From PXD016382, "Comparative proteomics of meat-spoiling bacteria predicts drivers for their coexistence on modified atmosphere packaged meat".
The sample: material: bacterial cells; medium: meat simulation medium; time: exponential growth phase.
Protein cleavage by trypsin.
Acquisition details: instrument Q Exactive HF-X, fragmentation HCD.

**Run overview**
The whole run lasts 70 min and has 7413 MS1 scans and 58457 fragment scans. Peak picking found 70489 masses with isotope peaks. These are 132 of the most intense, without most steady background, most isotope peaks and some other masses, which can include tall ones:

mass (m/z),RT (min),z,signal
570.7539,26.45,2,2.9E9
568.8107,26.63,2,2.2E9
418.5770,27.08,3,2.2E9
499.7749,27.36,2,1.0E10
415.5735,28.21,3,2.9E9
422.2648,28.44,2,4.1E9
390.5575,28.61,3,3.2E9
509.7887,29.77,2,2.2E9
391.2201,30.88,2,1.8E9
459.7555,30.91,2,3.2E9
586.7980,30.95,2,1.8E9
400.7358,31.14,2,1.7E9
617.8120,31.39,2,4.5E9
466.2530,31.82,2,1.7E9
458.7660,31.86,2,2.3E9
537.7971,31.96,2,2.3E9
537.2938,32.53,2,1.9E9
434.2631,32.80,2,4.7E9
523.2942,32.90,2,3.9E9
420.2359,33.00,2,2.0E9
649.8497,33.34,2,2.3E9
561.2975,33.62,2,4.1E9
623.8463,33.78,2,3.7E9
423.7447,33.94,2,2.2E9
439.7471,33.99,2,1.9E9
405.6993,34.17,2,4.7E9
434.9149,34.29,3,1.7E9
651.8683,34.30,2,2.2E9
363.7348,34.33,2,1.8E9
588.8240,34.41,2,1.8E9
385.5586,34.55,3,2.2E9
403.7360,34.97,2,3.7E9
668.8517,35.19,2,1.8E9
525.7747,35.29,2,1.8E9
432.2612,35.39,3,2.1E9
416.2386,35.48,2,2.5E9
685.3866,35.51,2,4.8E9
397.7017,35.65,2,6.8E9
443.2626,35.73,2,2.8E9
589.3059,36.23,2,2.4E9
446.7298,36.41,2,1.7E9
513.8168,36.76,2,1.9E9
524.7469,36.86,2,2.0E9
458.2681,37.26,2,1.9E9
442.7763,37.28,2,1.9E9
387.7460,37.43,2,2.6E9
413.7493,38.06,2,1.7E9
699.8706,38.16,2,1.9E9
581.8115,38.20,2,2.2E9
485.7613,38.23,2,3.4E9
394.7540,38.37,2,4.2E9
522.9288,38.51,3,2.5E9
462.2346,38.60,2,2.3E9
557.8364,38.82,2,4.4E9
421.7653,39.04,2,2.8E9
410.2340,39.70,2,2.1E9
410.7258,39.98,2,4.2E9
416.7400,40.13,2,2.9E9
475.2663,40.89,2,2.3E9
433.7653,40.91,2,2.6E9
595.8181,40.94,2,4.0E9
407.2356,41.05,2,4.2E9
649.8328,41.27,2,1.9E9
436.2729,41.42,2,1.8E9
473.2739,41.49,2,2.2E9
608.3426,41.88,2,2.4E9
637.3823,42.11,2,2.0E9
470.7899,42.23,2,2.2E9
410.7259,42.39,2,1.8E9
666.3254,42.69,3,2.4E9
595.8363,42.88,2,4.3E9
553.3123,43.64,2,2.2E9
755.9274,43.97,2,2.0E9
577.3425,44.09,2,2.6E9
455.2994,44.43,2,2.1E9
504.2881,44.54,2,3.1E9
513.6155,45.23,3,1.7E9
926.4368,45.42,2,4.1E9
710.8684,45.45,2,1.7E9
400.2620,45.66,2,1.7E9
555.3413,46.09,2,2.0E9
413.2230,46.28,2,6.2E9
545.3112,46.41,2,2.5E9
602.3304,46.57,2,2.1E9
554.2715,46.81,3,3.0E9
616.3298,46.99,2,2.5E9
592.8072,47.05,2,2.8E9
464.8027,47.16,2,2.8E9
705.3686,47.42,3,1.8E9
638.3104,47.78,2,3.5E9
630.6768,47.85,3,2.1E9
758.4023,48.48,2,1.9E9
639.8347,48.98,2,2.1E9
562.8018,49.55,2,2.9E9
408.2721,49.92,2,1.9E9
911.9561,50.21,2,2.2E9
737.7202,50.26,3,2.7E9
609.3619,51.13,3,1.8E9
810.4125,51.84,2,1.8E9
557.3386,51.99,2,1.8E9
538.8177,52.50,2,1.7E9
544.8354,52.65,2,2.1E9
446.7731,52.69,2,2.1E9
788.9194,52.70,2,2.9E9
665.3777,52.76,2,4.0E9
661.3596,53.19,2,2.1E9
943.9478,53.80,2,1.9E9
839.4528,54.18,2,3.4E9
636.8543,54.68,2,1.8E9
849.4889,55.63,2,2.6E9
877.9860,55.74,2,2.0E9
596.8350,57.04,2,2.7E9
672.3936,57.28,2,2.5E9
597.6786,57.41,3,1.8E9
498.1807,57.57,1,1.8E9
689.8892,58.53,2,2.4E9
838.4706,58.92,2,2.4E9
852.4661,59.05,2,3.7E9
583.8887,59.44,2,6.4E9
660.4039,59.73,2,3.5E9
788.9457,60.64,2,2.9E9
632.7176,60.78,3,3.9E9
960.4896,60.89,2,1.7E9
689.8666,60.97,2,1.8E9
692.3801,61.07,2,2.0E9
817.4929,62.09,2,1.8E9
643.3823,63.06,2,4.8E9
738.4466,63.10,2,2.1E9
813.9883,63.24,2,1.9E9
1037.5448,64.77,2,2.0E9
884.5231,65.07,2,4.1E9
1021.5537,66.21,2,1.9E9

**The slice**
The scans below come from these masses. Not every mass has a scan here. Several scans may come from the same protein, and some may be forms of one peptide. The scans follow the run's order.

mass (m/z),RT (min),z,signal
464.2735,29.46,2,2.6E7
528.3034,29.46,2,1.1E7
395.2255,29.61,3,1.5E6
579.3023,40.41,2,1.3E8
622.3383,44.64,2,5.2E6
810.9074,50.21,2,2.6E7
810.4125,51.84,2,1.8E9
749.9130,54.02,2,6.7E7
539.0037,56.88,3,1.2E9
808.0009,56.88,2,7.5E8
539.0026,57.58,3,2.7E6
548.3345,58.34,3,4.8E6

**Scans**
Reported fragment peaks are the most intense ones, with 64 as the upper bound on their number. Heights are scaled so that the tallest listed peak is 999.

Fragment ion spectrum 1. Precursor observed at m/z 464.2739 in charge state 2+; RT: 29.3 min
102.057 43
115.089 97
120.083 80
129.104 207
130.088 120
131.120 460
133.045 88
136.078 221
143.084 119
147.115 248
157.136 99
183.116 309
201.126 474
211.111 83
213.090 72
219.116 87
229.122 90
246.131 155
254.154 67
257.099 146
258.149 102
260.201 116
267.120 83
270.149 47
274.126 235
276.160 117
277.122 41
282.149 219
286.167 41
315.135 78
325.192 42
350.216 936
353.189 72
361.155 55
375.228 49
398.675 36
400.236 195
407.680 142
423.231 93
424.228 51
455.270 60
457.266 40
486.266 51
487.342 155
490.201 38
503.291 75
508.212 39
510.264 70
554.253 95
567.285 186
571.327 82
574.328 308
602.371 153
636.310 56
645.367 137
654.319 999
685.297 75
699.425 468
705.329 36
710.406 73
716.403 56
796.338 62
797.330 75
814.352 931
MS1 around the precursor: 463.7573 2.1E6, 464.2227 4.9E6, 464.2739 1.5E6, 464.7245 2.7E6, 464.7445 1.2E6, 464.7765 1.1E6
First choice: EVPDAIRK (0.95)
Matched peaks:
- 102.057: a(1)
- 129.104: y(1)-H2O
- 130.088: y(1)-NH3
- 147.115: y(1)
- 201.126: a(2)
- 211.111: b(2)-H2O
- 229.122: b(2)
- 350.216: y(6)++
- 455.270: parent-H2O++
- 487.342: y(4)
- 602.371: y(5)
- 699.425: y(6)

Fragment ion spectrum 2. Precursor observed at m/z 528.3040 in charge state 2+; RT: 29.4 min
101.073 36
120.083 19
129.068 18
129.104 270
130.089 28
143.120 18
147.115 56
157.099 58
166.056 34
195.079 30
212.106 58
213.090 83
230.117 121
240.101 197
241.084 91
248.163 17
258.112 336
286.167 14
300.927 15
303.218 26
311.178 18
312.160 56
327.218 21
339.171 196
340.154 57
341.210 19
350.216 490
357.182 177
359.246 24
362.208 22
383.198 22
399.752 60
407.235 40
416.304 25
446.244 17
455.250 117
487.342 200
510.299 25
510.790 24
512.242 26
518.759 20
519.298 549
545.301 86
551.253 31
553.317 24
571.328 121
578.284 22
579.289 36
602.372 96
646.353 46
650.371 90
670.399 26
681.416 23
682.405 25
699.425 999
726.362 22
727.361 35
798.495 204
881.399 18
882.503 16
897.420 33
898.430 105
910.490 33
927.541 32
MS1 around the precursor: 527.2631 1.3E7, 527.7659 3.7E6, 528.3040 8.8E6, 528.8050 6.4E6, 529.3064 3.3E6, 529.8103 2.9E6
Compared with scan 1, this peptide measures about 128.06 Da heavier. The two peak together, so the shorter may have broken off the longer in the ion source. Recurring here: that scan's y(1), y(4), y(5), y(6) and y(6)++. Moved by the same mass: scan 1's b(2) to 357.182 (b(3) here).
First choice: QEVPDAIRK (0.99)
Matched peaks:
- 101.073: a(1)
- 129.104: y(1)-H2O
- 130.089: y(1)-NH3
- 147.115: y(1)
- 213.090: int PD
- 230.117: a(2)
- 240.101: b(2)-H2O
- 241.084: b(2)-NH3
- 258.112: b(2)
- 303.218: y(2)
- 312.160: int VPD
- 339.171: b(3)-H2O
- 340.154: b(3)-NH3
- 341.210: y(6)-H2O++
- 350.216: y(6)++
- 357.182: b(3)
- 383.198: int VPDA
- 399.752: y(7)++
- 416.304: y(3)
- 446.244: b(8)-H2O++
- 455.250: b(8)++
- 487.342: y(4)
- 519.298: parent-H2O++
- 551.253: b(5)-H2O
- 553.317: int PDAIR
- 602.372: y(5)
- 681.416: y(6)-H2O
- 682.405: y(6)-NH3
- 699.425: y(6)
- 798.495: y(7)
- 927.541: y(8)

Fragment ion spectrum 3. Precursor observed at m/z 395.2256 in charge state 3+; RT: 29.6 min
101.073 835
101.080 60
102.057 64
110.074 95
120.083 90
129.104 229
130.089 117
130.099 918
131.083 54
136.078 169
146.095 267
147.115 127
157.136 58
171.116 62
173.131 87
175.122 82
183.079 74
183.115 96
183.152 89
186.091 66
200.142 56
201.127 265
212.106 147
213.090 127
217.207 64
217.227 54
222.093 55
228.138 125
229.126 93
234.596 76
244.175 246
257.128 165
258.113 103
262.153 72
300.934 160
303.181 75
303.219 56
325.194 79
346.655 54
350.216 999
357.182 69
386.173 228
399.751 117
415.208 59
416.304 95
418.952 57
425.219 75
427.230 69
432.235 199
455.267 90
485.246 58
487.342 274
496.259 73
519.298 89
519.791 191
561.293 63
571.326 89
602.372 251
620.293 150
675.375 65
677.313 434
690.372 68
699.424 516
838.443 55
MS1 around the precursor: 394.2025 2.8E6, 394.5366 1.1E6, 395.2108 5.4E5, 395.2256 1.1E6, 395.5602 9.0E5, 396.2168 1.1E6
Compared with scan 2, the neutral mass is about 128.06 Da heavier. The peaks in common include scan 2's y(1), y(2), y(3), y(4), y(5), y(6), y(6)++ and y(7)++. Moved by the same mass: scan 2's b(2) to 386.173 (b(3) here), b(3) to 485.246 (b(4) here).
First choice: [+57.0215]-AQEVPDAIRK (0.70)
Matched peaks:
- 101.073: a(1)
- 102.057: E immonium
- 129.104: y(1)-H2O
- 130.089: y(1)-NH3
- 147.115: y(1)
- 200.142: y(3)-NH3++
- 213.090: int PD
- 244.175: y(4)++
- 257.128: b(2)
- 258.113: int QE
- 303.219: y(2)
- 350.216: y(6)++
- 357.182: int QEV
- 386.173: b(3)
- 399.751: y(7)++
- 416.304: y(3)
- 455.267: y(8)-H2O++
- 485.246: b(4)
- 487.342: y(4)
- 519.298: y(9)-H2O++
- 519.791: y(9)-NH3++
- 602.372: y(5)
- 699.424: y(6)

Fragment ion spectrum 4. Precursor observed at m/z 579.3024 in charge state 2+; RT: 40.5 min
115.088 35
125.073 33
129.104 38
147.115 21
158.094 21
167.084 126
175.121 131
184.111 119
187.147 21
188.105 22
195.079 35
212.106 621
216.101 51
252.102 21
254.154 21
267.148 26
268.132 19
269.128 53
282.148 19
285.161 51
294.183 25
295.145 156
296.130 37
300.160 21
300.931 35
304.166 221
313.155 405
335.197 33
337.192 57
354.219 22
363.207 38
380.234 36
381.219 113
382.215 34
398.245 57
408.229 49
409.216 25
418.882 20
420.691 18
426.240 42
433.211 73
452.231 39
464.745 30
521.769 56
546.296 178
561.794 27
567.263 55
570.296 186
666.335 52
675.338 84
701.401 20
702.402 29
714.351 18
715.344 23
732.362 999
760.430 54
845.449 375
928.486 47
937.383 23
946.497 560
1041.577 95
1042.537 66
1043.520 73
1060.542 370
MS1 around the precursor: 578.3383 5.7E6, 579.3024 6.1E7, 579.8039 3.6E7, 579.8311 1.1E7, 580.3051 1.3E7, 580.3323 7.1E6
First choice: PNTLGELEER (0.99)
Matched peaks:
- 158.094: y(1)-NH3
- 175.121: y(1)
- 184.111: a(2)
- 188.105: int NT-CO
- 195.079: b(2)-NH3
- 212.106: b(2)
- 216.101: int NT
- 282.148: int LGE-H2O
- 285.161: a(3)
- 295.145: b(3)-H2O
- 296.130: b(3)-NH3
- 300.160: int LGE
- 304.166: y(2)
- 313.155: b(3)
- 398.245: a(4)
- 408.229: b(4)-H2O
- 409.216: b(4)-NH3
- 426.240: b(4)
- 433.211: y(3)
- 464.745: y(8)-H2O++
- 521.769: y(9)-H2O++
- 546.296: y(4)
- 570.296: parent-H2O++
- 675.338: y(5)
- 714.351: y(6)-H2O
- 732.362: y(6)
- 845.449: y(7)
- 928.486: y(8)-H2O
- 946.497: y(8)
- 1042.537: y(9)-H2O
- 1043.520: y(9)-NH3
- 1060.542: y(9)

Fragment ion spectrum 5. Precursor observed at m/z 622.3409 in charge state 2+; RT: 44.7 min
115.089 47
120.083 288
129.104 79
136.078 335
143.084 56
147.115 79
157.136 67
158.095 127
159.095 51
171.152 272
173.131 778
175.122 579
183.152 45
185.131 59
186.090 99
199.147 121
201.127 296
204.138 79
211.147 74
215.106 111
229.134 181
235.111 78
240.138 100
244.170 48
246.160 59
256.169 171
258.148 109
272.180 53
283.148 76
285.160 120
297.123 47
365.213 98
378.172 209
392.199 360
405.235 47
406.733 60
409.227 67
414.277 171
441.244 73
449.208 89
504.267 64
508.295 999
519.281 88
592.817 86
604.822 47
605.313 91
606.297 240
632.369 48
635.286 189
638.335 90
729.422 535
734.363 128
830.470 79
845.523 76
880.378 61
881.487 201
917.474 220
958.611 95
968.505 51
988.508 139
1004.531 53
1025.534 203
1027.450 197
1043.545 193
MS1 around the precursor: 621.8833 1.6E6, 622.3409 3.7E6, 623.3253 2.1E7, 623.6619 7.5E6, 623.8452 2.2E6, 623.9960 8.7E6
First choice: SLGSS[-18.0106]TPINMVR (0.50); alternatively SLGS[-18.0106]STPINMVR (0.30); alternatively SLGSST[-18.0106]PINMVR (0.10)
The fragments leave the site open.
Matched peaks (top candidate):
- 158.095: y(1)-NH3
- 173.131: a(2)
- 175.122: y(1)
- 201.127: b(2)
- 240.138: b(3)-H2O
- 258.148: b(3)
- 365.213: y(6)++
- 405.235: y(3)
- 406.733: y(7)-H2O++
- 441.244: y(8)-H2O++
- 519.281: y(4)
- 632.369: y(5)
- 729.422: y(6)
- 830.470: y(7)
- 881.487: y(8)-H2O
- 968.505: y(9)-H2O
- 1025.534: y(10)-H2O
- 1043.545: y(10)

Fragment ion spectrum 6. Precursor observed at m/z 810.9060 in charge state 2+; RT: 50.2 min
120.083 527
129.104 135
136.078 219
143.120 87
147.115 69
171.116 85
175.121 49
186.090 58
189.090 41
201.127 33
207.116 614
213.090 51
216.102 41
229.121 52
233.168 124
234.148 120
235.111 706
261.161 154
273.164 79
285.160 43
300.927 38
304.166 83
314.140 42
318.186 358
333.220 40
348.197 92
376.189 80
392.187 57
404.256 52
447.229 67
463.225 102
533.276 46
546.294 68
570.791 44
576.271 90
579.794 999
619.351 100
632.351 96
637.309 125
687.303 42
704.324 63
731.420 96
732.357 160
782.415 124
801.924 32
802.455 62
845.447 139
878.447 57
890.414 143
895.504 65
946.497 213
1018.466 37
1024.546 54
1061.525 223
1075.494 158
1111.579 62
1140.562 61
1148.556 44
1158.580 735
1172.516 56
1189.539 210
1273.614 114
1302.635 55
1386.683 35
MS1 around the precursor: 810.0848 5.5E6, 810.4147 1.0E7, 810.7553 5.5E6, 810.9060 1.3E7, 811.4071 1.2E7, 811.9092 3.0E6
Against scan 4, the neutral mass is about 463.21 Da heavier. Recurring here: that scan's y(1), y(2), y(4), y(6), y(7) and y(8).
First choice: AYIDPN[+0.9840]TLGELEER (0.99)
Matched peaks:
- 136.078: Y immonium
- 143.120: int LG-CO
- 171.116: int LG
- 175.121: y(1)
- 201.127: int ID-CO
- 207.116: a(2)
- 213.090: int DP
- 229.121: int ID
- 235.111: b(2)
- 304.166: y(2)
- 314.140: int PN[+0.9840]T
- 348.197: b(3)
- 392.187: int YID
- 463.225: b(4)
- 546.294: y(4)
- 570.791: y(10)-H2O++
- 579.794: y(10)++
- 637.309: y(11)++
- 732.357: y(6)
- 845.447: y(7)
- 946.497: y(8)
- 1061.525: y(9)
- 1140.562: y(10)-H2O
- 1158.580: y(10)
- 1273.614: y(11)
- 1386.683: y(12)

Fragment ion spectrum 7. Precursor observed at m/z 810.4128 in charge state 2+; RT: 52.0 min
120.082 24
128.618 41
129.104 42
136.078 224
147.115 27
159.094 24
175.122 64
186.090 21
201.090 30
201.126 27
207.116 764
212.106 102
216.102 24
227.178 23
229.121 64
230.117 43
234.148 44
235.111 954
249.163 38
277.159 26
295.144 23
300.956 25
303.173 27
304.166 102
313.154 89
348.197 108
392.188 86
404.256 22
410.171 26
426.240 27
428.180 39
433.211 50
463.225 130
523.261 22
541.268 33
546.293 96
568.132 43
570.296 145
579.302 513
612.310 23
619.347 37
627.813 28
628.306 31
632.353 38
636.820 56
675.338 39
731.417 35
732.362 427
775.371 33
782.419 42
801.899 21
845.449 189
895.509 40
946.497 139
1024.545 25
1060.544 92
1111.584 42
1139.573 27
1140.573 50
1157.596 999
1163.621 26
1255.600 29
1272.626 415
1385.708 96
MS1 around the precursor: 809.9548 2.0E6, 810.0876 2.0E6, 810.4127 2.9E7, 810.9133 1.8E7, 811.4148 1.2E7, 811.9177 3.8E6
Against scan 6, the neutral mass is about 0.99 Da lighter. The peaks in common include scan 6's b(3), b(4), y(1), y(2), y(4), y(6), y(7) and y(8). Moved by the same mass, divided by the ion's charge: scan 6's y(9) to 1060.544, y(10) to 1157.596, y(10)++ to 579.302, y(11) to 1272.626, y(11)++ to 636.820.
First choice: AYIDPNTLGELEER (0.99)
Matched peaks:
- 136.078: Y immonium
- 175.122: y(1)
- 201.126: int ID-CO
- 207.116: a(2)
- 212.106: int PN
- 216.102: int NT
- 229.121: int ID
- 235.111: b(2)
- 249.163: int YI-CO
- 277.159: int YI
- 295.144: int PNT-H2O
- 304.166: y(2)
- 313.154: int PNT
- 348.197: b(3)
- 392.188: int YID
- 426.240: int PNTL
- 433.211: y(3)
- 463.225: b(4)
- 546.293: y(4)
- 570.296: y(10)-H2O++
- 579.302: y(10)++
- 612.310: int PNTLGE
- 627.813: y(11)-H2O++
- 628.306: y(11)-NH3++
- 636.820: y(11)++
- 675.338: y(5)
- 732.362: y(6)
- 775.371: b(7)
- 801.899: parent-NH3++
- 845.449: y(7)
- 946.497: y(8)
- 1060.544: y(9)
- 1140.573: y(10)-NH3
- 1157.596: y(10)
- 1255.600: y(11)-NH3
- 1272.626: y(11)
- 1385.708: y(12)
Likely also present: KFDAAVVANADNTSELYSQAVSK [z=3] - y(1) 147.115, y(2) 234.148, y(4) 404.256, y(6) 619.347, b(6) 632.353, b(7) 731.417, y(7) 782.419, y(9) 1024.545, y(10) 1111.584

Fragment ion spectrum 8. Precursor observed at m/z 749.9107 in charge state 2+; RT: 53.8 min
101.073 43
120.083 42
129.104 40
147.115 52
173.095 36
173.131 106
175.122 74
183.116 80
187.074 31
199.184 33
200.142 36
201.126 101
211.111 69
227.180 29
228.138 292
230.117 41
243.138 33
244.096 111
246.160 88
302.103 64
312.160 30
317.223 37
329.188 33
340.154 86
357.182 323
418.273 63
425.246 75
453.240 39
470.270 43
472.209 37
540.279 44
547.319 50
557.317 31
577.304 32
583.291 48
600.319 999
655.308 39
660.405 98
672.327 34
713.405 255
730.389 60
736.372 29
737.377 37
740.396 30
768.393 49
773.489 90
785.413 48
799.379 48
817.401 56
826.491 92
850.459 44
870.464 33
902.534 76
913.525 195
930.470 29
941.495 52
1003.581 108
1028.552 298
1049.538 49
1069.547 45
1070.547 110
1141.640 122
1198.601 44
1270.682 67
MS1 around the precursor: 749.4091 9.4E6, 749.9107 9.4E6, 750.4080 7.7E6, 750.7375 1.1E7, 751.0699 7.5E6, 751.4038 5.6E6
First choice: no reliable match

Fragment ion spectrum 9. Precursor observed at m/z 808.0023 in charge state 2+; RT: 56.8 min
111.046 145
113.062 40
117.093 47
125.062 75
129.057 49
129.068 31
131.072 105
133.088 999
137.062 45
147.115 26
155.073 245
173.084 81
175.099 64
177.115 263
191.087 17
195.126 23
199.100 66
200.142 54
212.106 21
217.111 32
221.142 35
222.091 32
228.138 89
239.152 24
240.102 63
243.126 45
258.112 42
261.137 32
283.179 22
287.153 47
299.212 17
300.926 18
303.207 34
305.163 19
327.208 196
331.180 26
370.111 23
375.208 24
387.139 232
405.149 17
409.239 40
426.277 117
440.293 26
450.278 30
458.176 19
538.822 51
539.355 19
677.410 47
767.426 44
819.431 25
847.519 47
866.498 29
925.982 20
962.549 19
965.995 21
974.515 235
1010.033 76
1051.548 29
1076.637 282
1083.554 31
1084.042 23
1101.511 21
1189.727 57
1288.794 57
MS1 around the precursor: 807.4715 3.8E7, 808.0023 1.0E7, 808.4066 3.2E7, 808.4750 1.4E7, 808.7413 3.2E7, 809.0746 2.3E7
First choice: NLVVLPIVGSTIPHR (0.90)
Matched peaks:
- 200.142: a(2)
- 228.138: b(2)
- 299.212: a(3)
- 327.208: b(3)
- 375.208: y(7)-H2O++
- 409.239: y(3)
- 426.277: b(4)
- 538.822: y(10)++
- 767.426: y(7)
- 866.498: y(8)
- 962.549: y(9)-NH3
- 1076.637: y(10)
- 1189.727: y(11)
- 1288.794: y(12)

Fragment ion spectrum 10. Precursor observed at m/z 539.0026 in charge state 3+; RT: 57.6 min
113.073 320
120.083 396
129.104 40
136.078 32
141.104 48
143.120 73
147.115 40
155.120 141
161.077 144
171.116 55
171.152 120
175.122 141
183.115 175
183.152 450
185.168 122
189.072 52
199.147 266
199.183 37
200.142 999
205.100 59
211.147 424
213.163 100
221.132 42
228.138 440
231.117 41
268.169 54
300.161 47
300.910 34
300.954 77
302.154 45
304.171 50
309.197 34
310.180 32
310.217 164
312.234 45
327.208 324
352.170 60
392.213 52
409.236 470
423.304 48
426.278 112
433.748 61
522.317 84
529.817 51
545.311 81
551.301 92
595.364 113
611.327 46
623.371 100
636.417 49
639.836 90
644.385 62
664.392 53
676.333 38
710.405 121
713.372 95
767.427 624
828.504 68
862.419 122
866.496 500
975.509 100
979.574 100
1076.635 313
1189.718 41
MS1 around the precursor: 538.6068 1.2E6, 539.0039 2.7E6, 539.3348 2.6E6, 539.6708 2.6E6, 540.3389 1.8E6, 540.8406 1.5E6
Same neutral mass as scan 9, in a different charge state. Shared peaks include scan 9's b(2), b(3), b(4), y(3), y(7), y(8), y(10) and y(11).
First choice: NLVVLPIVGSTIPHR (0.99)
Matched peaks:
- 171.152: int VV-CO
- 175.122: y(1)
- 183.152: int LP-CO
- 185.168: int LV-CO
- 199.147: int VV
- 200.142: a(2)
- 211.147: int LP
- 213.163: int LV
- 228.138: b(2)
- 309.197: b(3)-H2O
- 310.180: b(3)-NH3
- 310.217: int VLP
- 312.234: int LVV
- 327.208: b(3)
- 392.213: y(3)-NH3
- 409.236: y(3)
- 423.304: int VLPI
- 426.278: b(4)
- 433.748: y(8)++
- 522.317: y(4)
- 529.817: y(10)-H2O++
- 595.364: y(11)++
- 623.371: y(5)
- 636.417: b(6)
- 710.405: y(6)
- 767.427: y(7)
- 866.496: y(8)
- 979.574: y(9)
- 1076.635: y(10)
- 1189.718: y(11)

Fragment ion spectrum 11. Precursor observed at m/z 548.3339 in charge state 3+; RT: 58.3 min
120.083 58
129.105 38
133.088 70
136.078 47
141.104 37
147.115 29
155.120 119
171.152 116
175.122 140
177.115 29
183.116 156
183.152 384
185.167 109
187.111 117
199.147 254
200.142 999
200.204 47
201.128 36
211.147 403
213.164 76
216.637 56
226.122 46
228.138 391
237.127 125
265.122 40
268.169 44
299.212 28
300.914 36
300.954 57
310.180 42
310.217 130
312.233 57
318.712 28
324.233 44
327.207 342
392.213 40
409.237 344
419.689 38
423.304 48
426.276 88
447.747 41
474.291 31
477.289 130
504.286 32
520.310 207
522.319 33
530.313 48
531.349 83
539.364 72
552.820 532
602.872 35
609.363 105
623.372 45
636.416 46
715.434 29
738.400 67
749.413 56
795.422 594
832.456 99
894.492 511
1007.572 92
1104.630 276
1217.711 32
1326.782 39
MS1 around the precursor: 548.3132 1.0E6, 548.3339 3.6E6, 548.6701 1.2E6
Against scan 9, the neutral mass is about 27.99 Da heavier. Shared peaks include that scan's b(2), b(3), b(4) and y(3). Moved by the same mass, divided by the ion's charge: scan 9's y(7) to 795.422, y(8) to 894.492, y(10) to 1104.630, y(10)++ to 552.820, y(11) to 1217.711.
First choice: NLVVLPIVGS[+27.9949]TIPHR (0.90)
Matched peaks:
- 171.152: int VV-CO
- 175.122: y(1)
- 183.152: int LP-CO
- 185.167: int LV-CO
- 199.147: int VV
- 200.142: a(2)
- 211.147: int LP
- 213.164: int LV
- 228.138: b(2)
- 299.212: a(3)
- 310.180: b(3)-NH3
- 310.217: int VLP
- 312.233: int LVV
- 324.233: int LPI
- 327.207: b(3)
- 392.213: y(3)-NH3
- 409.237: y(3)
- 423.304: int VLPI
- 426.276: b(4)
- 447.747: y(8)++
- 522.319: y(4)
- 539.364: b(5)
- 552.820: y(10)++
- 609.363: y(11)++
- 623.372: y(5)
- 636.416: b(6)
- 738.400: y(6)
- 795.422: y(7)
- 894.492: y(8)
- 1007.572: y(9)
- 1104.630: y(10)
- 1217.711: y(11)

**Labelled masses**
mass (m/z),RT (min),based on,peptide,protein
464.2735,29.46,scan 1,EVPDAIRK,rpsE
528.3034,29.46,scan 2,QEVPDAIRK,rpsE
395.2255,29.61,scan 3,[+57.0215]-AQEVPDAIRK (uncertain),"rpsE, if the peptide is right"
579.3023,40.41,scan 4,PNTLGELEER,rpsE
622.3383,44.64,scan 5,SLGSS[-18.0106]TPINMVR (site uncertain),rpsE
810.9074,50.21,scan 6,AYIDPN[+0.9840]TLGELEER,rpsE
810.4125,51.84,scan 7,AYIDPNTLGELEER,rpsE
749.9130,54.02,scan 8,not assigned,-
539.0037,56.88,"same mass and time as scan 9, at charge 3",NLVVLPIVGSTIPHR,rpsE
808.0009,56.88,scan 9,NLVVLPIVGSTIPHR,rpsE
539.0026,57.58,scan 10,NLVVLPIVGSTIPHR,rpsE
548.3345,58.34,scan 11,NLVVLPIVGS[+27.9949]TIPHR,rpsE

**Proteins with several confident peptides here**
- Scans 1, 2, 4, 5, 6, 7, 9, 10 and 11: 6 peptides of Small ribosomal subunit protein uS5 (rpsE, A0A1D2L5F4). These scans cover residues 2-15, 55-63, 71-85 and 128-139 of its 167 residues. Scan 3 may belong here too.